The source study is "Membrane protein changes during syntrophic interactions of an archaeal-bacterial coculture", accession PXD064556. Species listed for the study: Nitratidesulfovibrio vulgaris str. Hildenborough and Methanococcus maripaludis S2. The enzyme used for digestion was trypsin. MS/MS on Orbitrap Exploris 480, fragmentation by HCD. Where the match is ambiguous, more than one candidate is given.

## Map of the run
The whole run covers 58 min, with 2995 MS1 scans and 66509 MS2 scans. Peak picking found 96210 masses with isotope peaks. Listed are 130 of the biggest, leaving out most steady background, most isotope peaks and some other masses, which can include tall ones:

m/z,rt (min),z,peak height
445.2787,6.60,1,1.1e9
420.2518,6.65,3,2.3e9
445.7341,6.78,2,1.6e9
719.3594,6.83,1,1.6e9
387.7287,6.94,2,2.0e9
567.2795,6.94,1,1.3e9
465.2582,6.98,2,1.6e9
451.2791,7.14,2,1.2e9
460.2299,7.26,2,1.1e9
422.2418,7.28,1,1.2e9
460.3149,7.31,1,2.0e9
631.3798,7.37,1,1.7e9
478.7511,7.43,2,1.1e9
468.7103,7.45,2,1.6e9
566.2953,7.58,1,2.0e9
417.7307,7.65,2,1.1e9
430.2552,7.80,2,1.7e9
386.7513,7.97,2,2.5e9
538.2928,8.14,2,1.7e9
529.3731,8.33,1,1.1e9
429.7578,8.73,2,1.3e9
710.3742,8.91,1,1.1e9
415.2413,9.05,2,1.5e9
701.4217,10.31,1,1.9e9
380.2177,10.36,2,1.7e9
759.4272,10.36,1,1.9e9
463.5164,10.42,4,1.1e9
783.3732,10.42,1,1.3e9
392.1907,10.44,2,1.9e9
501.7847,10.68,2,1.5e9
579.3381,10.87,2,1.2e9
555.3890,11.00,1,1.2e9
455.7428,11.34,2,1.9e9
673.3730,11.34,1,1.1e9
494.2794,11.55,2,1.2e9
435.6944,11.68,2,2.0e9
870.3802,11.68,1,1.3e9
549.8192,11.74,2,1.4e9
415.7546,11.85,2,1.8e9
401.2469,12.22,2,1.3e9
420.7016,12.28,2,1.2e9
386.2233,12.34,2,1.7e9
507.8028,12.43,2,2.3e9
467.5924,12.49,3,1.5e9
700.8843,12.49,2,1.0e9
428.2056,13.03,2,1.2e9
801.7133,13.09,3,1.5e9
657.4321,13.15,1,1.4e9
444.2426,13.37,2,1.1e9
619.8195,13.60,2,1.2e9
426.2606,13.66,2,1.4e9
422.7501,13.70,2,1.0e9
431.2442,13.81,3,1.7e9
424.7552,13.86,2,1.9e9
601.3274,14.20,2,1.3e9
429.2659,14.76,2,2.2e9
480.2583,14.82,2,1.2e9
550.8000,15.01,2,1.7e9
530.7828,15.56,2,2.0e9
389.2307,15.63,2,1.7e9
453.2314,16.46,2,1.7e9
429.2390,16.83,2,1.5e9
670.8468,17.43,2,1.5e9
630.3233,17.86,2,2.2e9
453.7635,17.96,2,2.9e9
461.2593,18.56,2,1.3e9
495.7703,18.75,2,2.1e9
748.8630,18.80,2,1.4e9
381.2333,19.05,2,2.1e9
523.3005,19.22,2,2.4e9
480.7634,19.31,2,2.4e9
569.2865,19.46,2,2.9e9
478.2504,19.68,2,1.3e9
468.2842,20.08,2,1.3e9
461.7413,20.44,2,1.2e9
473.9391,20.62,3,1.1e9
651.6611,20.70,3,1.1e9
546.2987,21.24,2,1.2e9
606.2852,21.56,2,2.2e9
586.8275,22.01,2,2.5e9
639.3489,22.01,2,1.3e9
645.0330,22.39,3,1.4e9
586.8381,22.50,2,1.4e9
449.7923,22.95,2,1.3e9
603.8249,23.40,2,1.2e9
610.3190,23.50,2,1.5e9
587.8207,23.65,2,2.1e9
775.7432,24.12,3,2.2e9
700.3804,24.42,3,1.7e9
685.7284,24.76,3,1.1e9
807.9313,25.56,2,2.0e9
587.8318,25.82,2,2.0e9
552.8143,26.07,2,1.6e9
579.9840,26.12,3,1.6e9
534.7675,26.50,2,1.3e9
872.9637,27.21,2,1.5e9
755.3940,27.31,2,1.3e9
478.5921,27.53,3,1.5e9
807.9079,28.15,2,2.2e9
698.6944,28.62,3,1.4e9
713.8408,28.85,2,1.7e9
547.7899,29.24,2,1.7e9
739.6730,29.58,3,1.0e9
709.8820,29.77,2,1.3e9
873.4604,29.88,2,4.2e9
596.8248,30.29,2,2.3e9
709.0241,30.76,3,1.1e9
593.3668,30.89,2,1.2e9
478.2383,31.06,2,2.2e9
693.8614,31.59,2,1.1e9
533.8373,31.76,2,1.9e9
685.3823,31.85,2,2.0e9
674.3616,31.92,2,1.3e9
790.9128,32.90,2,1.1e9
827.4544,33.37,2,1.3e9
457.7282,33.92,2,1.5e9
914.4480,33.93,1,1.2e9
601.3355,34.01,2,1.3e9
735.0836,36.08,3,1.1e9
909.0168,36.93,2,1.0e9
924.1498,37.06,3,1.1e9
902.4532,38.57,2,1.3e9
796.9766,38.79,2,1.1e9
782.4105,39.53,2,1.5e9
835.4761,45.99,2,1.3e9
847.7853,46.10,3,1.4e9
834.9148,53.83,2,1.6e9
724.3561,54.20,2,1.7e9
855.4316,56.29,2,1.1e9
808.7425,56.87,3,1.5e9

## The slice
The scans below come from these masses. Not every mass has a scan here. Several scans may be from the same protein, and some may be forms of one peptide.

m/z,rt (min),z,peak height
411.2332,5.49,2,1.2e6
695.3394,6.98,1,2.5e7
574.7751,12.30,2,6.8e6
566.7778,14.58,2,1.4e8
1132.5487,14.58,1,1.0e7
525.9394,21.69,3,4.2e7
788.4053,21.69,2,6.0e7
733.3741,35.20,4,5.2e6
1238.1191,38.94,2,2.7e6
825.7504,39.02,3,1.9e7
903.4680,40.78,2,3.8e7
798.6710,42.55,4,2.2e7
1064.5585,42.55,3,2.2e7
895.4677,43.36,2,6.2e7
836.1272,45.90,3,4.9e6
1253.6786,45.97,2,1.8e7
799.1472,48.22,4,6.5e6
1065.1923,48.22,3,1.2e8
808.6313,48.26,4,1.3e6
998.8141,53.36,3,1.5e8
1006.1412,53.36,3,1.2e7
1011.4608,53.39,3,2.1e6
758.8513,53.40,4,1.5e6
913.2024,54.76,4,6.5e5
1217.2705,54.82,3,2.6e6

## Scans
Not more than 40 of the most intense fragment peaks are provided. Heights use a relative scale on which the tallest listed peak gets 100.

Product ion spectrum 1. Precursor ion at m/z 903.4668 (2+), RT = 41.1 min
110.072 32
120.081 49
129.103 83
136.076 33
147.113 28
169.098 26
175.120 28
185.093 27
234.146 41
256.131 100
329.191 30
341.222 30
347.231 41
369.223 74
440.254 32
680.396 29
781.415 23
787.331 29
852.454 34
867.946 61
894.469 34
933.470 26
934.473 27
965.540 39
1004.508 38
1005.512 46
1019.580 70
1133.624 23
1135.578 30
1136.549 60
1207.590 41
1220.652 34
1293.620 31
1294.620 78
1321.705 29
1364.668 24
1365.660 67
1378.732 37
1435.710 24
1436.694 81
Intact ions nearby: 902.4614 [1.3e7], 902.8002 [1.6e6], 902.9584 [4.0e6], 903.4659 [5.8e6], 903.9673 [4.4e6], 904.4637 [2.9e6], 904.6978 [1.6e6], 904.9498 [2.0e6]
What it could be:
1. AP(+15.99)GGWTSNPLESFVLSK (confidence 0.55)
2. APGGW(+15.99)TSNPLESFVLSK (confidence 0.20)
Localization is not certain.
From: UPF0324 membrane protein DVU_0943 (DVU_0943, Q72DI6, Nitratidesulfovibrio vulgaris), if the peptide is right
Ion assignments (top candidate):
- y1 +K, 147.113
- y2 +S, 234.146
- y3 +L, 347.231
- y6 +SFV, 680.396
- y9 +PLE, 1019.580
- y10 +N, 1133.624
- y11 +S, 1220.652
- y12 +T, 1321.705
- y16++, 867.946
- b2 +AP(+15.99), 185.093
- b8, 787.331
- y1-H2O, 129.103
- immonium F, 120.081

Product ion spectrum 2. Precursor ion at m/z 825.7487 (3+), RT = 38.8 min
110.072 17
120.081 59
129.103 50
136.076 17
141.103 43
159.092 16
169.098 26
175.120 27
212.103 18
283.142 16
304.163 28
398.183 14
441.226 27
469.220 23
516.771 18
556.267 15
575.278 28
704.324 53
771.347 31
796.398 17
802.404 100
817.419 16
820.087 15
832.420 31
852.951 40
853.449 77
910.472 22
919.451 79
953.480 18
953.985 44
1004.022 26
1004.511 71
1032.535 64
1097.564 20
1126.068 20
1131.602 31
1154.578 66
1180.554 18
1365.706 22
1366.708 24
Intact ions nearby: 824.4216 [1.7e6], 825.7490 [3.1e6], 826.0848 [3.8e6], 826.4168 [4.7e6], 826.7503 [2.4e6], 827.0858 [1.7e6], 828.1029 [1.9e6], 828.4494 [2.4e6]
What it could be:
1. APGGWTSNPLESFVLSKEAAEER (confidence 0.99)
From: UPF0324 membrane protein DVU_0943 (DVU_0943, Q72DI6, Nitratidesulfovibrio vulgaris)
Ion assignments:
- y1 +R, 175.120
- y2 +E, 304.163
- y5 +AAE, 575.278
- y6 +E, 704.324
- y7 +K, 832.420
- y8 +S, 919.451
- y9 +L, 1032.535
- y9++, 516.771
- y10 +V, 1131.602
- y12 +SF, 1365.706
- y15++ +PLE, 852.951
- y17++ +SN, 953.480
- b2 +AP, 169.098
- b4 +GG, 283.142
- b5 +W, 469.220
- b8 +TSN, 771.347
- a2, 141.103
- a5, 441.226
- int. NP, 212.103
- int. PGGW, 398.183
- immonium F, 120.081
- immonium W, 159.092
- y15++ 13C, 853.449
- y12 13C, 1366.708

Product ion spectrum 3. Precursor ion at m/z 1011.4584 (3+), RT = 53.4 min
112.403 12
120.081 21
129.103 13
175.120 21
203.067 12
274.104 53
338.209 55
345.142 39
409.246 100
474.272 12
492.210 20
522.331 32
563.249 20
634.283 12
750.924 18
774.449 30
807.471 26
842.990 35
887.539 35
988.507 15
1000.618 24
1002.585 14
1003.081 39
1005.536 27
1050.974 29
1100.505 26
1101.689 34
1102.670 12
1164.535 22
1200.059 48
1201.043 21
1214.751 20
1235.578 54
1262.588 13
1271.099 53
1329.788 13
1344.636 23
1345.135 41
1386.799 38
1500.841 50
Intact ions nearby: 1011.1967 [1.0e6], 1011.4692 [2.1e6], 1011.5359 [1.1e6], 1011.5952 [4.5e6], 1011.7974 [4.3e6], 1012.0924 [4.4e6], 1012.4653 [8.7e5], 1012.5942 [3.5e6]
What it could be:
1. SDAAFAAAQVAEAAAAEAGFADTALNDAAQGK with a potassium ion in place of a proton (+37.956 Da); the site is not settled (confidence 0.40)
From: UPF0324 membrane protein DVU_0943 (DVU_0943, Q72DI6, Nitratidesulfovibrio vulgaris), if the peptide is right
Ion assignments:
- y5, 474.272
- y10, 988.507
- y22++, 1050.974
- y23++ +V, 1100.505
- y24++ +Q, 1164.535
- y25++ +A, 1200.059
- y26++ +A, 1235.578
- y27++ +A, 1271.099
- y28++ +F, 1344.636
- b2 +SD, 203.067
- b3 +A, 274.104
- b4 +A, 345.142
- b5 +F, 492.210
- b6 +A, 563.249
- b7 +A, 634.283
- y1-H2O, 129.103
- y27-NH3++, 1262.588
- immonium F, 120.081
- y28++ 13C, 1345.135

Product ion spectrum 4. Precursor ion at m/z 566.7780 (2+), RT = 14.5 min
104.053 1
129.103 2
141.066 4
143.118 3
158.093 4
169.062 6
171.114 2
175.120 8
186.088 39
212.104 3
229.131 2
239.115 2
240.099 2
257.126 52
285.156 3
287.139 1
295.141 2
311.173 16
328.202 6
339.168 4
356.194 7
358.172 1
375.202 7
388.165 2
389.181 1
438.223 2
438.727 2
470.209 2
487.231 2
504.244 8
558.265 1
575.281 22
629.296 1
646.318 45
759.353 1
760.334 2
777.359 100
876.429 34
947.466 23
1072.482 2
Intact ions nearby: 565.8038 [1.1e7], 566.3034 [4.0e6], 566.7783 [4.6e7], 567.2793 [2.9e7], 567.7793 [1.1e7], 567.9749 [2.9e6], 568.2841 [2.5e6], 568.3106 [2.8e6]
What it could be:
1. ANAVMAAEAER (confidence 0.99)
From: UPF0324 membrane protein DVU_0943 (DVU_0943, Q72DI6, Nitratidesulfovibrio vulgaris)
Ion assignments:
- y1 +R, 175.120
- y3 +AE, 375.202
- y4 +E, 504.244
- y5 +A, 575.281
- y6 +A, 646.318
- y7 +M, 777.359
- y7++, 389.181
- y8 +V, 876.429
- y9 +A, 947.466
- b2 +AN, 186.088
- b3 +A, 257.126
- b4 +V, 356.194
- b5 +M, 487.231
- y2-NH3, 287.139
- y3-NH3, 358.172
- y7-H2O, 759.353
- y7-NH3, 760.334
- b2-NH3, 169.062
- b3-H2O, 239.115
- b3-NH3, 240.099
- b4-NH3, 339.168
- b5-NH3, 470.209
- a2, 158.093
- a3, 229.131
- a4, 328.202
- int. AV-CO, 143.118
- int. AV, 171.114
- int. NAV, 285.156
- immonium M, 104.053

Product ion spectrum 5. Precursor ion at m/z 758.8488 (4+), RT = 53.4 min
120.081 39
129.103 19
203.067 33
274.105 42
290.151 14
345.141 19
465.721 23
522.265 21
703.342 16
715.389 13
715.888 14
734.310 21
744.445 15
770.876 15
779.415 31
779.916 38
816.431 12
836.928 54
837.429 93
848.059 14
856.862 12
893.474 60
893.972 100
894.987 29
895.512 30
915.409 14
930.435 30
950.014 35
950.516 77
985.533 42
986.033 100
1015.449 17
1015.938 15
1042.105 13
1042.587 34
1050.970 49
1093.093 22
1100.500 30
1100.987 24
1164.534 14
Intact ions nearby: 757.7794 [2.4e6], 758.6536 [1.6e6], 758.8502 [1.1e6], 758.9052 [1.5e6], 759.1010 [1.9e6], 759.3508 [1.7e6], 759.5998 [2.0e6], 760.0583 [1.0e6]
What it could be:
1. SDAAFAAAQVAEAAAAEAGFADTALNDAAQGK plus a calcium ion in place of two protons (+37.947 Da), site not determined (confidence 0.40)
From: UPF0324 membrane protein DVU_0943 (DVU_0943, Q72DI6, Nitratidesulfovibrio vulgaris), if the peptide is right
Ion assignments:
- y7, 703.342
- y8 +L, 816.431
- y19++, 915.409
- y21++ +EA, 1015.449
- y22++ +A, 1050.970
- y23++ +V, 1100.500
- y24++ +Q, 1164.534
- b2 +SD, 203.067
- b3 +A, 274.105
- b4 +A, 345.141
- y1-H2O, 129.103
- int. AAF, 290.151
- immonium F, 120.081

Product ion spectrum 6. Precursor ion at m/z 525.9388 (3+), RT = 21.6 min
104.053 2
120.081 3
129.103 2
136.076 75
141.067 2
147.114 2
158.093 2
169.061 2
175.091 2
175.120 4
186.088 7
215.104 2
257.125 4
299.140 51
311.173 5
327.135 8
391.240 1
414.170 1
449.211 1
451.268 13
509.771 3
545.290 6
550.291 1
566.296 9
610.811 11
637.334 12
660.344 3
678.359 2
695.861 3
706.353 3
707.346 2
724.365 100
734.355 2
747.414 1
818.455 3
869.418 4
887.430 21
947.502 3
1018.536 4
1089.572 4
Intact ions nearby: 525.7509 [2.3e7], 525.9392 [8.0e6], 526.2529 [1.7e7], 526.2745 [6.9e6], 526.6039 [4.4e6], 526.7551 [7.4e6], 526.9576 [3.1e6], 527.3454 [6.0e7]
Compared with scan 4, this peptide measures about 443.25 Da heavier. Recurring here: scan 4's b2 and b3. Shifted by that mass, divided by the ion's charge: scan 4's y3 to 818.455 (y7 here), y4 to 947.502 (y8 here), y5 to 1018.536 (y9 here), y6 to 1089.572 (y10 here), y7++ to 610.811 (y11++ here).
What it could be:
1. ANAVMAAEAERAPFK (confidence 0.99)
From: UPF0324 membrane protein DVU_0943 (DVU_0943, Q72DI6, Nitratidesulfovibrio vulgaris)
Ion assignments:
- y1 +K, 147.114
- y3 +PF, 391.240
- y6 +ERA, 747.414
- y7 +A, 818.455
- y8 +E, 947.502
- y9 +A, 1018.536
- y9++, 509.771
- y10 +A, 1089.572
- y10++, 545.290
- y11++ +M, 610.811
- y12++ +V, 660.344
- y13++ +A, 695.861
- b2 +AN, 186.088
- b3 +A, 257.125
- y1-H2O, 129.103
- b2-NH3, 169.061
- a2, 158.093
- immonium M, 104.053
- immonium F, 120.081
Probable second peptide in the scan: YYSADYLR (2+, m/z 525.75): y1 175.120, b2 327.135, b3 414.170, y3 451.268, y4 566.296, y5 637.334, y6 724.365, y7 887.430

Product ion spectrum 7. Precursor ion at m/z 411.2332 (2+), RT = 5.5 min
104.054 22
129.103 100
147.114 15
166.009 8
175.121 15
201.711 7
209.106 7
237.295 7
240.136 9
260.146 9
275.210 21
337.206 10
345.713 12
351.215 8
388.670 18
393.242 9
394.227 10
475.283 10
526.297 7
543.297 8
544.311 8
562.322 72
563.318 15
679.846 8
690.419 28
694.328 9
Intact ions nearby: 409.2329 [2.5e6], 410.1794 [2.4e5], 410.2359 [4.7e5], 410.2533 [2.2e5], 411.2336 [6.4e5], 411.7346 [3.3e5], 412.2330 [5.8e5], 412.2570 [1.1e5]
What it could be:
1. MKSAEKK (confidence 0.99)
From: UPF0324 membrane protein DVU_0943 (DVU_0943, Q72DI6, Nitratidesulfovibrio vulgaris)
Ion assignments:
- y1 +K, 147.114
- y2 +K, 275.210
- y5 +SAE, 562.322
- y6 +K, 690.419
- y6++, 345.713
- b2 +MK, 260.146
- y1-H2O, 129.103
- y5-H2O, 544.311
- immonium M, 104.054

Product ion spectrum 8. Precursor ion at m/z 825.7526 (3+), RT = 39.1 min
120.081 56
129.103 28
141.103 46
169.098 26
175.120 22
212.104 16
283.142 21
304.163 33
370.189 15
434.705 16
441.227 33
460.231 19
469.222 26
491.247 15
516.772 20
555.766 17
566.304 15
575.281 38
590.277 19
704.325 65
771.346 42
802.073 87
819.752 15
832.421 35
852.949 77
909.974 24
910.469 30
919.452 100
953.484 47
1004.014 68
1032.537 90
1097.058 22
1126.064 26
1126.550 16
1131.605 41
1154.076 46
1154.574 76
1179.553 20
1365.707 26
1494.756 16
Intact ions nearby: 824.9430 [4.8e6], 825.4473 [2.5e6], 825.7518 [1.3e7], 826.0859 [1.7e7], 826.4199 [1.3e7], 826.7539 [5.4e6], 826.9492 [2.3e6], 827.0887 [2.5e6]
Same precursor as scan 2 and at about the same time. Shared peaks include scan 2's y7, y8, y9, y9++, y10, y12, y15++ and y17++.
What it could be:
1. APGGWTSNPLESFVLSKEAAEER (confidence 0.98)
From: UPF0324 membrane protein DVU_0943 (DVU_0943, Q72DI6, Nitratidesulfovibrio vulgaris)
Ion assignments:
- y1 +R, 175.120
- y2 +E, 304.163
- y5 +AAE, 575.281
- y6 +E, 704.325
- y7 +K, 832.421
- y8 +S, 919.452
- y8++, 460.231
- y9 +L, 1032.537
- y9++, 516.772
- y10 +V, 1131.605
- y10++, 566.304
- y12 +SF, 1365.707
- y13 +E, 1494.756
- y15++ +PL, 852.949
- y16++ +N, 909.974
- y17++ +S, 953.484
- y18++ +T, 1004.014
- y19++ +W, 1097.058
- y21++ +GG, 1154.076
- y22+++ +P, 802.073
- b2 +AP, 169.098
- b4 +GG, 283.142
- b5 +W, 469.222
- b8 +TSN, 771.346
- b12-H2O, 1179.553
- a2, 141.103
- a5, 441.227
- p-H2O+++, 819.752
- int. NP, 212.104
- immonium F, 120.081
- y16++ 13C, 910.469
- y21++ 13C, 1154.574

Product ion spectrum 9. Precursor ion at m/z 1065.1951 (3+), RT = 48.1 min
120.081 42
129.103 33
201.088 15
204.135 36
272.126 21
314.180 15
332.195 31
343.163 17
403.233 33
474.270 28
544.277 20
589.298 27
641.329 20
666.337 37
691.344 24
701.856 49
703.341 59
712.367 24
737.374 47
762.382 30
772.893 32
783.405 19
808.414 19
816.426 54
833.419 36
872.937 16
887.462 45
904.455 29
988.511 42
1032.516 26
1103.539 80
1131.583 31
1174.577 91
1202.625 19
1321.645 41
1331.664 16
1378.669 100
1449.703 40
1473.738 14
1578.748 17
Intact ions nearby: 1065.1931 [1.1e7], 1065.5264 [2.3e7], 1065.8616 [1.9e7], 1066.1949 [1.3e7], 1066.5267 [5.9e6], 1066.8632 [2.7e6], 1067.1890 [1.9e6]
What it could be:
1. AKSDAAFAAAQVAEAAAAEAGFADTALNDAAQGK (confidence 0.99)
From: UPF0324 membrane protein DVU_0943 (DVU_0943, Q72DI6, Nitratidesulfovibrio vulgaris)
Ion assignments:
- y2 +GK, 204.135
- y3 +Q, 332.195
- y4 +A, 403.233
- y5 +A, 474.270
- y6 +D, 589.298
- y7 +N, 703.341
- y8 +L, 816.426
- y9 +A, 887.462
- y10 +T, 988.511
- y11 +D, 1103.539
- y12 +A, 1174.577
- y13 +F, 1321.645
- y14 +G, 1378.669
- y15 +A, 1449.703
- y16 +E, 1578.748
- b6, 544.277
- b7 +F, 691.344
- b8 +A, 762.382
- b9 +A, 833.419
- b10 +A, 904.455
- b11 +Q, 1032.516
- b12 +V, 1131.583
- b13 +A, 1202.625
- b14 +E, 1331.664
- b14++, 666.337
- b15++ +A, 701.856
- b16 +A, 1473.738
- b16++, 737.374
- b17++ +A, 772.893
- b18++ +A, 808.414
- b19++ +E, 872.937
- y1-H2O, 129.103
- int. AE, 201.088
- int. AEA, 272.126
- int. LND, 343.163
- immonium F, 120.081

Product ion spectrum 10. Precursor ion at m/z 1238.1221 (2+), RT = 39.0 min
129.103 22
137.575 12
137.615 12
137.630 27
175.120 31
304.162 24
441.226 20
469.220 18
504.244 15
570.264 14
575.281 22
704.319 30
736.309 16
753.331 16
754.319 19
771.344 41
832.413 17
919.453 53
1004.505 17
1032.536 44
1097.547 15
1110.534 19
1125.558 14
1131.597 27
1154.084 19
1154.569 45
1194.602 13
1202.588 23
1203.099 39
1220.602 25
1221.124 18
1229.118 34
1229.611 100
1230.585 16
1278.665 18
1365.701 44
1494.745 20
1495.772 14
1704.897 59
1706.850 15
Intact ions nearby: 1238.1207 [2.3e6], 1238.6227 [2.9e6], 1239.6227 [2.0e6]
The same neutral mass as scan 2, in a different charge state and at about the same time. Recurring here: scan 2's y2, y5, y6, y7, y8, y9, y10 and y12.
What it could be:
1. APGGWTSNPLESFVLSKEAAEER (confidence 0.99)
From: UPF0324 membrane protein DVU_0943 (DVU_0943, Q72DI6, Nitratidesulfovibrio vulgaris)
Ion assignments:
- y1 +R, 175.120
- y2 +E, 304.162
- y4 +AE, 504.244
- y5 +A, 575.281
- y6 +E, 704.319
- y7 +K, 832.413
- y8 +S, 919.453
- y9 +L, 1032.536
- y10 +V, 1131.597
- y11 +F, 1278.665
- y12 +S, 1365.701
- y13 +E, 1494.745
- y15 +PL, 1704.897
- y20++, 1125.558
- y21++ +G, 1154.084
- y22++ +P, 1202.588
- b5, 469.220
- b6 +T, 570.264
- b8 +SN, 771.344
- b11 +PLE, 1110.534
- b8-H2O, 753.331
- b8-NH3, 754.319
- a5, 441.226
- p-H2O++, 1229.118
- p-NH3++, 1229.611
- y22++ 13C, 1203.099

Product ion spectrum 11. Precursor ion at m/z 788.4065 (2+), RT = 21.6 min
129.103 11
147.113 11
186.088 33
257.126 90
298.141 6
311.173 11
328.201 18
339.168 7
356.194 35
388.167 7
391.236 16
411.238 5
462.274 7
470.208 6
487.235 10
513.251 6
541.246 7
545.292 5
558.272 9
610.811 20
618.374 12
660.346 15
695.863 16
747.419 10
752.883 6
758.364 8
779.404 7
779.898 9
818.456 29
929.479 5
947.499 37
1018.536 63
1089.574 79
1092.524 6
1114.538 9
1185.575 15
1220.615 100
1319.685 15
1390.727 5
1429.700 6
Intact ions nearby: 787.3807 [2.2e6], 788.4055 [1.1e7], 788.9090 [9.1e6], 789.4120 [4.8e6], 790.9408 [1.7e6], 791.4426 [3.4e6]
Same neutral mass as scan 6, at another charge and at about the same time. Recurring here: scan 6's y7, y8, y9, y10, y10++, y11++, y12++ and y13++.
What it could be:
1. ANAVMAAEAERAPFK (confidence 0.99)
From: UPF0324 membrane protein DVU_0943 (DVU_0943, Q72DI6, Nitratidesulfovibrio vulgaris)
Ion assignments:
- y1 +K, 147.113
- y3 +PF, 391.236
- y4 +A, 462.274
- y5 +R, 618.374
- y6 +E, 747.419
- y7 +A, 818.456
- y8 +E, 947.499
- y9 +A, 1018.536
- y10 +A, 1089.574
- y10++, 545.292
- y11 +M, 1220.615
- y11++, 610.811
- y12 +V, 1319.685
- y12++, 660.346
- y13 +A, 1390.727
- y13++, 695.863
- y14++ +N, 752.883
- b2 +AN, 186.088
- b3 +A, 257.126
- b4 +V, 356.194
- b5 +M, 487.235
- b6 +A, 558.272
- b11, 1114.538
- b12 +A, 1185.575
- b14 +PF, 1429.700
- y1-H2O, 129.103
- b4-NH3, 339.168
- b5-NH3, 470.208
- b6-NH3, 541.246
- a4, 328.201
- p-H2O++, 779.404
- p-NH3++, 779.898

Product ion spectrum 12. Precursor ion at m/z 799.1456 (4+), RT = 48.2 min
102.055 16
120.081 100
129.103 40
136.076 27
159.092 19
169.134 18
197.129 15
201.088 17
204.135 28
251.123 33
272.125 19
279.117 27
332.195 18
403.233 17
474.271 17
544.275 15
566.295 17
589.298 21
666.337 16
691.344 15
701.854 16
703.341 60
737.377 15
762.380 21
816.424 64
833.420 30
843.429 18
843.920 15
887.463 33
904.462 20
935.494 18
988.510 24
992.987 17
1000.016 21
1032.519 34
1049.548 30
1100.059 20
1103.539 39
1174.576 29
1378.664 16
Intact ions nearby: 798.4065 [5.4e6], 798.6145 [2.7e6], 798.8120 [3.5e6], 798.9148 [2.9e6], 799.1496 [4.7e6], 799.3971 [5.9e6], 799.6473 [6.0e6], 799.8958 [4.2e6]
The same neutral mass as scan 9, at another charge and at about the same time. The peaks in common include that scan's y6, y7, y8, y9, y10, y11, y12 and y14.
What it could be:
1. AKSDAAFAAAQVAEAAAAEAGFADTALNDAAQGK (confidence 0.99)
From: UPF0324 membrane protein DVU_0943 (DVU_0943, Q72DI6, Nitratidesulfovibrio vulgaris)
Ion assignments:
- y2 +GK, 204.135
- y3 +Q, 332.195
- y4 +A, 403.233
- y5 +A, 474.271
- y6 +D, 589.298
- y7 +N, 703.341
- y8 +L, 816.424
- y9 +A, 887.463
- y10 +T, 988.510
- y11 +D, 1103.539
- y12 +A, 1174.576
- y14 +GF, 1378.664
- b6, 544.275
- b7 +F, 691.344
- b8 +A, 762.380
- b9 +A, 833.420
- b10 +A, 904.462
- b11 +Q, 1032.519
- b12++ +V, 566.295
- b14++ +AE, 666.337
- b15++ +A, 701.854
- b16++ +A, 737.377
- y1-H2O, 129.103
- int. AE, 201.088
- int. AEA, 272.125
- immonium E, 102.055
- immonium F, 120.081

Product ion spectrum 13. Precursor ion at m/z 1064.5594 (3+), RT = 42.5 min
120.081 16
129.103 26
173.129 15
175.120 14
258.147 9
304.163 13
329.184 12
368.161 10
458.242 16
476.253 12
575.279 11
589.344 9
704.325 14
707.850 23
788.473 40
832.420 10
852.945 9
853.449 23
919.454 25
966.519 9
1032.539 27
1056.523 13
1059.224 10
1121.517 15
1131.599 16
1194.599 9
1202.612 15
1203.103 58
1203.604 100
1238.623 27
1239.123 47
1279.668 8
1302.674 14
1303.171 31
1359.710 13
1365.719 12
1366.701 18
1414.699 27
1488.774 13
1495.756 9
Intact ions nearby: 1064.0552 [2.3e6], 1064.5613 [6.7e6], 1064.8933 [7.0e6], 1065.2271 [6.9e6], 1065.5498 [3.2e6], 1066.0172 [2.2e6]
Relative to scan 8, this peptide measures about 716.42 Da heavier. The peaks in common include that scan's y5, y6, y7, y8, y9, y10, y12 and y15++.
What it could be:
1. SIGAFLKAPGGWTSNPLESFVLSKEAAEER (confidence 0.99)
From: UPF0324 membrane protein DVU_0943 (DVU_0943, Q72DI6, Nitratidesulfovibrio vulgaris)
Ion assignments:
- y1 +R, 175.120
- y2 +E, 304.163
- y5 +AAE, 575.279
- y6 +E, 704.325
- y7 +K, 832.420
- y8 +S, 919.454
- y9 +L, 1032.539
- y10 +V, 1131.599
- y12 +SF, 1365.719
- y15++ +PLE, 852.945
- b3 +SIG, 258.147
- b4 +A, 329.184
- b5 +F, 476.253
- b6 +L, 589.344
- b8 +KA, 788.473
- b5-H2O, 458.242
- a2, 173.129
- immonium F, 120.081

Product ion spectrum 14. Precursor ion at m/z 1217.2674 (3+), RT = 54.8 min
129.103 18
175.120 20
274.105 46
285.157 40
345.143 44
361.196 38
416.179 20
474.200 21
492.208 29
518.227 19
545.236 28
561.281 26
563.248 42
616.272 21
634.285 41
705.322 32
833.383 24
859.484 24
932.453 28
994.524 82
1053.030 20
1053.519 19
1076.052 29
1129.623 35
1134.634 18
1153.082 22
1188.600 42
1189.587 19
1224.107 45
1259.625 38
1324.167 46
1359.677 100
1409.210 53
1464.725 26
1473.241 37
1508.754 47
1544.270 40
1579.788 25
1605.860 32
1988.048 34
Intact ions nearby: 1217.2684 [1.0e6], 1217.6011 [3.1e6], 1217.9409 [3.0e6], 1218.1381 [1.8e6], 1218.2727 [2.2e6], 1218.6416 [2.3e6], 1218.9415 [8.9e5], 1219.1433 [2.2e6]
What it could be:
1. SDAAFAAAQVAEAAAAEAGFADTALNDAAQGKIAEWR (confidence 0.99)
From: UPF0324 membrane protein DVU_0943 (DVU_0943, Q72DI6, Nitratidesulfovibrio vulgaris)
Ion assignments:
- y1 +R, 175.120
- y2 +W, 361.196
- y4 +AE, 561.281
- y7 +GKI, 859.484
- y10 +AAQ, 1129.623
- y20++, 1053.030
- y22++ +AE, 1153.082
- y23++ +A, 1188.600
- y24++ +A, 1224.107
- y25++ +A, 1259.625
- y26++ +E, 1324.167
- y27++ +A, 1359.677
- y28++ +V, 1409.210
- y29++ +Q, 1473.241
- y30++ +A, 1508.754
- y31++ +A, 1544.270
- y32++ +A, 1579.788
- b3 +SDA, 274.105
- b4 +A, 345.143
- b5 +F, 492.208
- b6 +A, 563.248
- b7 +A, 634.285
- b8 +A, 705.322
- b9 +Q, 833.383
- b10 +V, 932.453
- y29-NH3++, 1464.725
- b5-H2O, 474.200
- b6-H2O, 545.236
- b7-H2O, 616.272
- int. AAAA, 285.157

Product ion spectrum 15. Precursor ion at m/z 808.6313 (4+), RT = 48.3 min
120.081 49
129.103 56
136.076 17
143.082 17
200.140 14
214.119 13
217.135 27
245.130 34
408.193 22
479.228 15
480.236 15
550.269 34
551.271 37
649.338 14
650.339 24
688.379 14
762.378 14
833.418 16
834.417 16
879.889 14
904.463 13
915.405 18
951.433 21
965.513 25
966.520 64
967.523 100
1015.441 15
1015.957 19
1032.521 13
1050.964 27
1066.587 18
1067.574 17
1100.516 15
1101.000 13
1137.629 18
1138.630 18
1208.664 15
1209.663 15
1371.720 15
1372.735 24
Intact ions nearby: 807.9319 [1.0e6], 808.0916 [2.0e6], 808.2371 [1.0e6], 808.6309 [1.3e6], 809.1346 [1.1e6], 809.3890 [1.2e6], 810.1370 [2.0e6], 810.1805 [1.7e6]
What it could be:
1. AKSDAAFAAAQVAEAAAAEAGFADTALNDAAQGK, carrying a calcium ion in place of two protons (+37.947 Da) at an undetermined site (confidence 0.40)
From: UPF0324 membrane protein DVU_0943 (DVU_0943, Q72DI6, Nitratidesulfovibrio vulgaris), if the peptide is right
Ion assignments:
- y18++, 879.889
- y19++ +A, 915.405
- y21++ +EA, 1015.441
- y22++ +A, 1050.964
- y23++ +V, 1100.516
- b2 +AK, 200.140
- b8, 762.378
- b9 +A, 833.418
- b10 +A, 904.463
- b11 +Q, 1032.521
- y1-H2O, 129.103
- int. AAA, 214.119
- immonium F, 120.081
- b9 13C, 834.417

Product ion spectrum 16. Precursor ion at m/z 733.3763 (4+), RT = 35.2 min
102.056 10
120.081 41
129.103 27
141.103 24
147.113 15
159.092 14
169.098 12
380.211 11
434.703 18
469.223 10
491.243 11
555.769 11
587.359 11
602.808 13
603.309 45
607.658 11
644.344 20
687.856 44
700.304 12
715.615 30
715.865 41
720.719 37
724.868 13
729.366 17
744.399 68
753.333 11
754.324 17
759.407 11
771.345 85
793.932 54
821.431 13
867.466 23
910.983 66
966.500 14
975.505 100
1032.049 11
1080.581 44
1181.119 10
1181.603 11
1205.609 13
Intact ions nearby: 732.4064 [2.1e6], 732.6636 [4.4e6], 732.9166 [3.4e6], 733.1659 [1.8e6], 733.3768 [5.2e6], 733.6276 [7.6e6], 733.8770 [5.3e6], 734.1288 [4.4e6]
Against scan 8, this peptide measures about 455.24 Da heavier. Shared peaks include that scan's b2, b5 and b8. Moved by the same mass, divided by the ion's charge: that scan's y8++ to 687.856 (y13++ here), y9++ to 744.399 (y14++ here), y10++ to 793.932 (y15++ here), y15++ to 1080.581 (y20++ here), y17++ to 1181.119 (y22++ here).
What it could be:
1. APGGWTSNPLESFVLSKEAAEERNAAAK (confidence 0.98)
From: UPF0324 membrane protein DVU_0943 (DVU_0943, Q72DI6, Nitratidesulfovibrio vulgaris)
Ion assignments:
- y1 +K, 147.113
- y7++, 380.211
- y12++, 644.344
- y13++ +S, 687.856
- y14++ +L, 744.399
- y15++ +V, 793.932
- y16++ +F, 867.466
- y17++ +S, 910.983
- y17+++, 607.658
- y18++ +E, 975.505
- y19++ +L, 1032.049
- y20++ +P, 1080.581
- y20+++, 720.719
- y22++ +SN, 1181.119
- y23+++ +T, 821.431
- y27++++, 715.615
- b2 +AP, 169.098
- b5 +GGW, 469.223
- b8 +TSN, 771.345
- y1-H2O, 129.103
- y18-H2O++, 966.500
- b8-H2O, 753.333
- b8-NH3, 754.324
- a2, 141.103
- immonium E, 102.056
- immonium F, 120.081
- immonium W, 159.092
- y27++++ 13C, 715.865

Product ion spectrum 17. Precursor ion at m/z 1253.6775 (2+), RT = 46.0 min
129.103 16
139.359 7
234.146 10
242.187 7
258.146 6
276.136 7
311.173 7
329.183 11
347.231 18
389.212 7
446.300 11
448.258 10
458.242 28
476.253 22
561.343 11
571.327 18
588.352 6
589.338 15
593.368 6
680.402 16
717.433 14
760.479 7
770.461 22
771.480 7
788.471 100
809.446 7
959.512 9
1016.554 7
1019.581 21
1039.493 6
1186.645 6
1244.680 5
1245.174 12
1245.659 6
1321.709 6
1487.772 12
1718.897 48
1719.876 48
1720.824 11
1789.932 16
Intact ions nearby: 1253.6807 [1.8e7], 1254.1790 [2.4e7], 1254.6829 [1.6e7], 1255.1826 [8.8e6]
Against scan 13, this peptide measures about 685.32 Da lighter. Recurring here: that scan's b3, b4, b5, b6 and b8. Moved by the same mass: scan 13's y8 to 234.146 (y2 here), y9 to 347.231 (y3 here), y12 to 680.402 (y6 here).
What it could be:
1. SIGAFLKAPGGWTSNPLESFVLSK (confidence 0.99)
From: UPF0324 membrane protein DVU_0943 (DVU_0943, Q72DI6, Nitratidesulfovibrio vulgaris)
Ion assignments:
- y2 +SK, 234.146
- y3 +L, 347.231
- y4 +V, 446.300
- y5 +F, 593.368
- y6 +S, 680.402
- y7 +E, 809.446
- y9 +PL, 1019.581
- y12 +TSN, 1321.709
- y16, 1718.897
- y17 +A, 1789.932
- y18++ +K, 959.512
- b3 +SIG, 258.146
- b4 +A, 329.183
- b5 +F, 476.253
- b6 +L, 589.338
- b7 +K, 717.433
- b8 +A, 788.471
- b15, 1487.772
- y1-H2O, 129.103
- b4-H2O, 311.173
- b5-H2O, 458.242
- b6-H2O, 571.327
- b8-H2O, 770.461
- a5, 448.258
- a6, 561.343
- a8, 760.479
- p-H2O++, 1244.680
- p-NH3++, 1245.174
- int. LK, 242.187
- int. GAF, 276.136

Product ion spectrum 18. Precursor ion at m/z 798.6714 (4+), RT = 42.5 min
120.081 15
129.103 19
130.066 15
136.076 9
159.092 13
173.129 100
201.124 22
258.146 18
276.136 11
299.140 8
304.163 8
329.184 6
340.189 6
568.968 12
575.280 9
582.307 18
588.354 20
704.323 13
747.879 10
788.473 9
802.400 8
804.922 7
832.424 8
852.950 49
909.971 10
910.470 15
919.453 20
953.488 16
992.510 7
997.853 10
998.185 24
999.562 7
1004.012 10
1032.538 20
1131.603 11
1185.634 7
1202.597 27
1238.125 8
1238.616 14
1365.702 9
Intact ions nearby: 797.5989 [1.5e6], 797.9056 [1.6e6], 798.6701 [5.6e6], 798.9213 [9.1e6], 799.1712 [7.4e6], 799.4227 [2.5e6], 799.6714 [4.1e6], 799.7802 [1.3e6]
Same neutral mass as scan 13, at another charge and at about the same time. Shared peaks include scan 13's y5, y6, y7, y8, y9, y10, y12 and y15++.
What it could be:
1. SIGAFLKAPGGWTSNPLESFVLSKEAAEER (confidence 0.99)
From: UPF0324 membrane protein DVU_0943 (DVU_0943, Q72DI6, Nitratidesulfovibrio vulgaris)
Ion assignments:
- y2 +ER, 304.163
- y5 +AAE, 575.280
- y6 +E, 704.323
- y7 +K, 832.424
- y8 +S, 919.453
- y9 +L, 1032.538
- y10 +V, 1131.603
- y12 +SF, 1365.702
- y13++ +E, 747.879
- y15++ +PL, 852.950
- y15+++, 568.968
- y16++ +N, 909.971
- y17++ +S, 953.488
- y18++ +T, 1004.012
- y22++, 1202.597
- y23++ +A, 1238.125
- y28+++, 997.853
- b2 +SI, 201.124
- b3 +G, 258.146
- b4 +A, 329.184
- b8, 788.473
- b11 +PGG, 999.562
- a2, 173.129
- int. GAF, 276.136
- int. PLE, 340.189
- immonium F, 120.081
- immonium W, 159.092
- y16++ 13C, 910.470
- y28+++ 13C, 998.185
- y23++ 13C, 1238.616

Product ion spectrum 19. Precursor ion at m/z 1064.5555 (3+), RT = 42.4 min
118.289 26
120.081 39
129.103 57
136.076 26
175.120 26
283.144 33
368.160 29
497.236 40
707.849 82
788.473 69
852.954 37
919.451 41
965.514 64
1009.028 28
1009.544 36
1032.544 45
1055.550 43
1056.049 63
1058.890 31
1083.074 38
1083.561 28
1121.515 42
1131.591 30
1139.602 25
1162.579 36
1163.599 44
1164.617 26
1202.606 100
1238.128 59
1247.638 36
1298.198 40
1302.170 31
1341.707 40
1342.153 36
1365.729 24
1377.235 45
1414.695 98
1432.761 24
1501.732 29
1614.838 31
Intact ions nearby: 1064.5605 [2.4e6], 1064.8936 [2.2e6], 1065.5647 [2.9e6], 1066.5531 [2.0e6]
Same precursor as scan 13 and at about the same time. The peaks in common include that scan's b8, y1, y8, y9, y10, y12 and y15++.
What it could be:
1. SIGAFLKAPGGWTSNPLESFVLSKEAAEER (confidence 0.90)
From: UPF0324 membrane protein DVU_0943 (DVU_0943, Q72DI6, Nitratidesulfovibrio vulgaris)
Ion assignments:
- y1 +R, 175.120
- y8, 919.451
- y9 +L, 1032.544
- y10 +V, 1131.591
- y12 +SF, 1365.729
- y15++ +PLE, 852.954
- y22++, 1202.606
- y23++ +A, 1238.128
- y24++ +K, 1302.170
- b8, 788.473
- p-NH3+++, 1058.890
- int. APGG, 283.144
- immonium F, 120.081
Probable second peptide in the scan: GYFFLSPPVPQDFDTAEAK (2+, m/z 1065.02): b3 368.160, y10 1121.515, y13 1414.695, y14 1501.732

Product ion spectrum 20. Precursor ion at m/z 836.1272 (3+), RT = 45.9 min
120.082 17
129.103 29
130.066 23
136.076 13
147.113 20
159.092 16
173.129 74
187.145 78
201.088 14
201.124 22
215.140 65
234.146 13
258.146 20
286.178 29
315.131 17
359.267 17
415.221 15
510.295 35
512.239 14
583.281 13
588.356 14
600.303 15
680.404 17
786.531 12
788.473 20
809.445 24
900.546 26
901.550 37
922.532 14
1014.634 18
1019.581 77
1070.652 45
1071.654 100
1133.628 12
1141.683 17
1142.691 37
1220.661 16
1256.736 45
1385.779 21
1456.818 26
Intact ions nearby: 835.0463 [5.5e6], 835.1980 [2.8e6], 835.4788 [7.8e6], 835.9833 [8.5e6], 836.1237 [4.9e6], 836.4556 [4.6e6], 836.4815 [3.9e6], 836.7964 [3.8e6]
Same neutral mass as scan 17, in a different charge state and at about the same time. Recurring here: scan 17's b3, b8, y2, y6, y7 and y9.
What it could be:
1. SIGAFLKAPGGWTSNPLESFVLSK (confidence 0.90)
From: UPF0324 membrane protein DVU_0943 (DVU_0943, Q72DI6, Nitratidesulfovibrio vulgaris)
Ion assignments:
- y1 +K, 147.113
- y2 +S, 234.146
- y6, 680.404
- y7 +E, 809.445
- y8 +L, 922.532
- y9 +P, 1019.581
- y9++, 510.295
- y10 +N, 1133.628
- y11 +S, 1220.661
- b2 +SI, 201.124
- b3 +G, 258.146
- b8, 788.473
- y1-H2O, 129.103
- y4-NH3++, 215.140
- a2, 173.129
- immonium F, 120.082
- immonium W, 159.092
Probable second peptide in the scan: TLAENAGLDAIEILVK (2+, m/z 835.48): b3 286.178, y3 359.267, b4 415.221, b6 600.303, y8 900.546, y10 1070.652, y11 1141.683

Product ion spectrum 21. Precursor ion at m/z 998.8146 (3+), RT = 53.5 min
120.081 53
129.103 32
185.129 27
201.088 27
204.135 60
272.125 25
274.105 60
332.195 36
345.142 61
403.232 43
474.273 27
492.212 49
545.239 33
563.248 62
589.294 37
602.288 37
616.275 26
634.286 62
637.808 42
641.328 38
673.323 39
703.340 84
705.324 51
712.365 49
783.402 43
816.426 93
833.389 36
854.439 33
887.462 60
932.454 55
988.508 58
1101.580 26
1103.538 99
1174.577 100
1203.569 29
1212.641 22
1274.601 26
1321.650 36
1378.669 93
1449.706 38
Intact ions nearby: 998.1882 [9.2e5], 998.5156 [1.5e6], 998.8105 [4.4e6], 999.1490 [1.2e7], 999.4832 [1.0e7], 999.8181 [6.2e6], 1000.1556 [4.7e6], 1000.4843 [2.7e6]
Compared with scan 12, the neutral mass is about 199.13 Da lighter. Shared peaks include scan 12's y6, y7, y8, y9, y10, y11, y12 and y14. Moved by the same mass: scan 12's b6 to 345.142 (b4 here), b7 to 492.212 (b5 here), b8 to 563.248 (b6 here), b9 to 634.286 (b7 here), b10 to 705.324 (b8 here).
What it could be:
1. SDAAFAAAQVAEAAAAEAGFADTALNDAAQGK (confidence 0.99)
From: UPF0324 membrane protein DVU_0943 (DVU_0943, Q72DI6, Nitratidesulfovibrio vulgaris)
Ion assignments:
- y2 +GK, 204.135
- y3 +Q, 332.195
- y4 +A, 403.232
- y5 +A, 474.273
- y6 +D, 589.294
- y7 +N, 703.340
- y8 +L, 816.426
- y9 +A, 887.462
- y10 +T, 988.508
- y11 +D, 1103.538
- y12 +A, 1174.577
- y13 +F, 1321.650
- y14 +G, 1378.669
- y15 +A, 1449.706
- b3 +SDA, 274.105
- b4 +A, 345.142
- b5 +F, 492.212
- b6 +A, 563.248
- b7 +A, 634.286
- b8 +A, 705.324
- b9 +Q, 833.389
- b10 +V, 932.454
- b13 +AEA, 1203.569
- b14 +A, 1274.601
- y1-H2O, 129.103
- b6-H2O, 545.239
- b7-H2O, 616.275
- int. AL, 185.129
- int. AE, 201.088
- int. AEA, 272.125
- immonium F, 120.081

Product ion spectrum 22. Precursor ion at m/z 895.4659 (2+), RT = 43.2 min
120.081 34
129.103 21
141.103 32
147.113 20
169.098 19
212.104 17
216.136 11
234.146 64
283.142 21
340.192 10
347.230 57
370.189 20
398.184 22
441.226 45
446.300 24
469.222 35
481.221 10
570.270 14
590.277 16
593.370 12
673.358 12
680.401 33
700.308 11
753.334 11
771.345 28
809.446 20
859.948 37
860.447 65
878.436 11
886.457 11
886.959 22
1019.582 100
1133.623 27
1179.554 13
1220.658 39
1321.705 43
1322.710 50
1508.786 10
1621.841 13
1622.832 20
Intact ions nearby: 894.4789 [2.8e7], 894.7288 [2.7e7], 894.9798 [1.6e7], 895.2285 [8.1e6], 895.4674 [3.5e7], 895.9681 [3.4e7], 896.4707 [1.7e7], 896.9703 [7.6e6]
Compared with scan 2, this peptide measures about 685.31 Da lighter. The peaks in common include scan 2's b2, b4, b5 and b8. Moved by the same mass: scan 2's y7 to 147.113 (y1 here), y8 to 234.146 (y2 here), y9 to 347.230 (y3 here), y10 to 446.300 (y4 here), y12 to 680.401 (y6 here).
What it could be:
1. APGGWTSNPLESFVLSK (confidence 0.99)
From: UPF0324 membrane protein DVU_0943 (DVU_0943, Q72DI6, Nitratidesulfovibrio vulgaris)
Ion assignments:
- y1 +K, 147.113
- y2 +S, 234.146
- y3 +L, 347.230
- y4 +V, 446.300
- y5 +F, 593.370
- y6 +S, 680.401
- y7 +E, 809.446
- y9 +PL, 1019.582
- y10 +N, 1133.623
- y11 +S, 1220.658
- y12 +T, 1321.705
- y15 +GGW, 1621.841
- y16++ +P, 859.948
- b2 +AP, 169.098
- b4 +GG, 283.142
- b5 +W, 469.222
- b6 +T, 570.270
- b8 +SN, 771.345
- y1-H2O, 129.103
- y2-H2O, 216.136
- b8-H2O, 753.334
- b12-H2O, 1179.554
- a2, 141.103
- a5, 441.226
- p-H2O++, 886.457
- p-NH3++, 886.959
- int. NP, 212.104
- int. PGGW, 398.184
- int. PLESFV, 673.358
- immonium F, 120.081
- y16++ 13C, 860.447
- y12 13C, 1322.710
- y15 13C, 1622.832

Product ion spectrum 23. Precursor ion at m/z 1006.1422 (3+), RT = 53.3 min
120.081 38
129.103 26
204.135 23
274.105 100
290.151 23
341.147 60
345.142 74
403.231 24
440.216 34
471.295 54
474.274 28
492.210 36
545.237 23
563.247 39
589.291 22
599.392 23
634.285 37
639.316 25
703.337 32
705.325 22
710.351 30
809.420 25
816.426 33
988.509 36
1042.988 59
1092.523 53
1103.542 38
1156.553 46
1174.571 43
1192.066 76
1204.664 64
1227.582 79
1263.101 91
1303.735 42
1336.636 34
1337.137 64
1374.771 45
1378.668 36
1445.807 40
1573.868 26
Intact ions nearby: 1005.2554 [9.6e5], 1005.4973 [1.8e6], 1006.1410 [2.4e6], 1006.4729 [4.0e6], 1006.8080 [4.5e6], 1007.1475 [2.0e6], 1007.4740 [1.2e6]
Compared with scan 21, the neutral mass is about 21.98 Da heavier. The peaks in common include that scan's y5, y6, y7, y8, y10, y11, y12 and y14.
What it could be:
1. SDAAFAAAQVAEAAAAEAGFADTALNDAAQGK with a sodium ion in place of a proton (+21.982 Da) (unlocalised) (confidence 0.90)
From: UPF0324 membrane protein DVU_0943 (DVU_0943, Q72DI6, Nitratidesulfovibrio vulgaris)
Ion assignments:
- y2 +GK, 204.135
- y4 +AQ, 403.231
- y5 +A, 474.274
- y6 +D, 589.291
- y7 +N, 703.337
- y8 +L, 816.426
- y10 +TA, 988.509
- y11 +D, 1103.542
- y12 +A, 1174.571
- y14 +GF, 1378.668
- y22++, 1042.988
- y23++ +V, 1092.523
- y24++ +Q, 1156.553
- y25++ +A, 1192.066
- y26++ +A, 1227.582
- y27++ +A, 1263.101
- y28++ +F, 1336.636
- b3 +SDA, 274.105
- b4 +A, 345.142
- b5 +F, 492.210
- b6 +A, 563.247
- b7 +A, 634.285
- b8 +A, 705.325
- y1-H2O, 129.103
- b6-H2O, 545.237
- int. AAF, 290.151
- immonium F, 120.081
- y28++ 13C, 1337.137

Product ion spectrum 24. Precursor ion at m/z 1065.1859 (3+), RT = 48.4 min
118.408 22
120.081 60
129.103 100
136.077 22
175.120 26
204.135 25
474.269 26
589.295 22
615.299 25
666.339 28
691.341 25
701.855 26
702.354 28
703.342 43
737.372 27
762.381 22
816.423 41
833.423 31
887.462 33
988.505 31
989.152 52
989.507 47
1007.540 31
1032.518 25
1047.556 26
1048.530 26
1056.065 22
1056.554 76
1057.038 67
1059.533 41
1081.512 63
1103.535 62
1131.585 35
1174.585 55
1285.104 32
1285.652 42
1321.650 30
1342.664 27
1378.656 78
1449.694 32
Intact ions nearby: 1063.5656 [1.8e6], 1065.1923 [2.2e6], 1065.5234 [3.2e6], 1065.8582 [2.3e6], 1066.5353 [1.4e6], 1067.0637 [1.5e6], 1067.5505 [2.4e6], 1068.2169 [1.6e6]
The same neutral mass as scan 12, at another charge and at about the same time. Shared peaks include that scan's y6, y7, y8, y9, y10, y11, y12 and y14.
What it could be:
1. AKSDAAFAAAQVAEAAAAEAGFADTALNDAAQGK (confidence 0.99)
From: UPF0324 membrane protein DVU_0943 (DVU_0943, Q72DI6, Nitratidesulfovibrio vulgaris)
Ion assignments:
- y2 +GK, 204.135
- y5 +AAQ, 474.269
- y6 +D, 589.295
- y7 +N, 703.342
- y8 +L, 816.423
- y9 +A, 887.462
- y10 +T, 988.505
- y11 +D, 1103.535
- y12 +A, 1174.585
- y13 +F, 1321.650
- y14 +G, 1378.656
- y15 +A, 1449.694
- y23++, 1081.512
- b7, 691.341
- b8 +A, 762.381
- b9 +A, 833.423
- b11 +AQ, 1032.518
- b12 +V, 1131.585
- b14++ +AE, 666.339
- b15++ +A, 701.855
- b16++ +A, 737.372
- y1-H2O, 129.103
- immonium F, 120.081
- b15++ 13C, 702.354

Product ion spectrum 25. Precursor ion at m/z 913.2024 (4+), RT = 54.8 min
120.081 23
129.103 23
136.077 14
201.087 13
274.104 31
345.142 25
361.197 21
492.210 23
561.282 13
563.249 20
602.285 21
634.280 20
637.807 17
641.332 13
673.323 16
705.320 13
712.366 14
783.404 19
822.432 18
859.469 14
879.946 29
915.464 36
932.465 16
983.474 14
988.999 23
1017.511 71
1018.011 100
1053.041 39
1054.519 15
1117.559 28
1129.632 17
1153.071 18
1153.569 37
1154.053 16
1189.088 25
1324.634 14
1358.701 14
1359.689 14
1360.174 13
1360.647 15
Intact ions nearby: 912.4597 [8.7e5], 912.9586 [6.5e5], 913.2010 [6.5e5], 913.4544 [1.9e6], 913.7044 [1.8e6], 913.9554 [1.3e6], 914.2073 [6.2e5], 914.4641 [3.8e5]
Same neutral mass as scan 14, in a different charge state and at about the same time. The peaks in common include that scan's b8, b10, y2, y4, y7, y10, y20++ and y22++.
What it could be:
1. SDAAFAAAQVAEAAAAEAGFADTALNDAAQGKIAEWR (confidence 0.99)
From: UPF0324 membrane protein DVU_0943 (DVU_0943, Q72DI6, Nitratidesulfovibrio vulgaris)
Ion assignments:
- y2 +WR, 361.197
- y4 +AE, 561.282
- y7 +GKI, 859.469
- y10 +AAQ, 1129.632
- y12 +ND, 1358.701
- y15++ +TAL, 822.432
- y16++ +D, 879.946
- y17++ +A, 915.464
- y18++ +F, 988.999
- y19++ +G, 1017.511
- y20++ +A, 1053.041
- y21++ +E, 1117.559
- y22++ +A, 1153.071
- b3 +SDA, 274.104
- b4 +A, 345.142
- b5 +F, 492.210
- b6 +A, 563.249
- b7 +A, 634.280
- b8 +A, 705.320
- b10 +QV, 932.465
- int. AE, 201.087
- immonium F, 120.081
- y19++ 13C, 1018.011
- y22++ 13C, 1153.569

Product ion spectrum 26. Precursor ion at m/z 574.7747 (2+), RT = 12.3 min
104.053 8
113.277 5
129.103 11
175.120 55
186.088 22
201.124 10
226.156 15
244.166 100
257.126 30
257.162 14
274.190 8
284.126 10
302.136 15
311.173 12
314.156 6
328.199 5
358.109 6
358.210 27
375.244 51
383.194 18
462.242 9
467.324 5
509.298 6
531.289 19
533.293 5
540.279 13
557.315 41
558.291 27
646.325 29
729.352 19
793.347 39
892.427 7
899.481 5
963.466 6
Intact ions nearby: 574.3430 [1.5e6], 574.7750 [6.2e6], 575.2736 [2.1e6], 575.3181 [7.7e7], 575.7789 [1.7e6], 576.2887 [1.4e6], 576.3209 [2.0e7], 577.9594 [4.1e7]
Against scan 4, this peptide measures about 15.99 Da heavier. Shared peaks include that scan's b2, b3, y1 and y6. Shifted by that mass: scan 4's y7 to 793.347, y8 to 892.427, y9 to 963.466.
What it could be:
1. ANAVM(+15.99)AAEAER (confidence 0.99)
From: UPF0324 membrane protein DVU_0943 (DVU_0943, Q72DI6, Nitratidesulfovibrio vulgaris)
Ion assignments:
- y1 +R, 175.120
- y6, 646.325
- y7 +M(+15.99), 793.347
- y8 +V, 892.427
- y9 +A, 963.466
- b2 +AN, 186.088
- b3 +A, 257.126
- y7-CH4SO, 729.352
- immonium M, 104.053

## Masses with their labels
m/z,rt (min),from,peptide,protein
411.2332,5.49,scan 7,MKSAEKK,DVU_0943
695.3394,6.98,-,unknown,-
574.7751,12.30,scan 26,ANAVM(+15.99)AAEAER,DVU_0943
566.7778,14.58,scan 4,ANAVMAAEAER,DVU_0943
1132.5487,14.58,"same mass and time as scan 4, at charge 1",ANAVMAAEAER,DVU_0943
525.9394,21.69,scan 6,ANAVMAAEAERAPFK,DVU_0943
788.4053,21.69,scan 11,ANAVMAAEAERAPFK,DVU_0943
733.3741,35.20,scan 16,APGGWTSNPLESFVLSKEAAEERNAAAK,DVU_0943
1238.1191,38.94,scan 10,APGGWTSNPLESFVLSKEAAEER,DVU_0943
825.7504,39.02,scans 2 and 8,APGGWTSNPLESFVLSKEAAEER,DVU_0943
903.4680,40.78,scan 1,AP(+15.99)GGWTSNPLESFVLSK (uncertain),"DVU_0943, if the peptide is right"
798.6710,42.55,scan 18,SIGAFLKAPGGWTSNPLESFVLSKEAAEER,DVU_0943
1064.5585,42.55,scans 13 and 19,SIGAFLKAPGGWTSNPLESFVLSKEAAEER,DVU_0943
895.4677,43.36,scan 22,APGGWTSNPLESFVLSK,DVU_0943
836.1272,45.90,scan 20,SIGAFLKAPGGWTSNPLESFVLSK,DVU_0943
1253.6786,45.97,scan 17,SIGAFLKAPGGWTSNPLESFVLSK,DVU_0943
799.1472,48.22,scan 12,AKSDAAFAAAQVAEAAAAEAGFADTALNDAAQGK,DVU_0943
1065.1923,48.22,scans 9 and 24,AKSDAAFAAAQVAEAAAAEAGFADTALNDAAQGK,DVU_0943
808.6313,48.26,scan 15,"AKSDAAFAAAQVAEAAAAEAGFADTALNDAAQGK and a calcium ion in place of two protons (+37.947 Da), position not fixed by the fragments (only a guess)","DVU_0943, if the peptide is right"
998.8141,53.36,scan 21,SDAAFAAAQVAEAAAAEAGFADTALNDAAQGK,DVU_0943
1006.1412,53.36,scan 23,"SDAAFAAAQVAEAAAAEAGFADTALNDAAQGK and a sodium ion in place of a proton (+21.982 Da), position not fixed by the fragments",DVU_0943
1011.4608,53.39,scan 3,SDAAFAAAQVAEAAAAEAGFADTALNDAAQGK with a potassium ion in place of a proton (+37.956 Da); the site is not settled (only a guess),"DVU_0943, if the peptide is right"
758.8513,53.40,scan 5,"SDAAFAAAQVAEAAAAEAGFADTALNDAAQGK, carrying a calcium ion in place of two protons (+37.947 Da) at an undetermined site (only a guess)","DVU_0943, if the peptide is right"
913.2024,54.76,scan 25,SDAAFAAAQVAEAAAAEAGFADTALNDAAQGKIAEWR,DVU_0943
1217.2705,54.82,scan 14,SDAAFAAAQVAEAAAAEAGFADTALNDAAQGKIAEWR,DVU_0943

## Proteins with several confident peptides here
- Scans 2, 4, 6, 7, 8, 9, 10, 11, 12, 13, 14, 16, 17, 18, 19, 20, 21, 22, 23, 24, 25 and 26: 11 peptides of UPF0324 membrane protein DVU_0943 (DVU_0943, Q72DI6, Nitratidesulfovibrio vulgaris). These scans cover residues 58-72, 96-130, 138-176 and 182-188 of its 579 residues. Scans 1, 3, 5 and 15 may belong here too.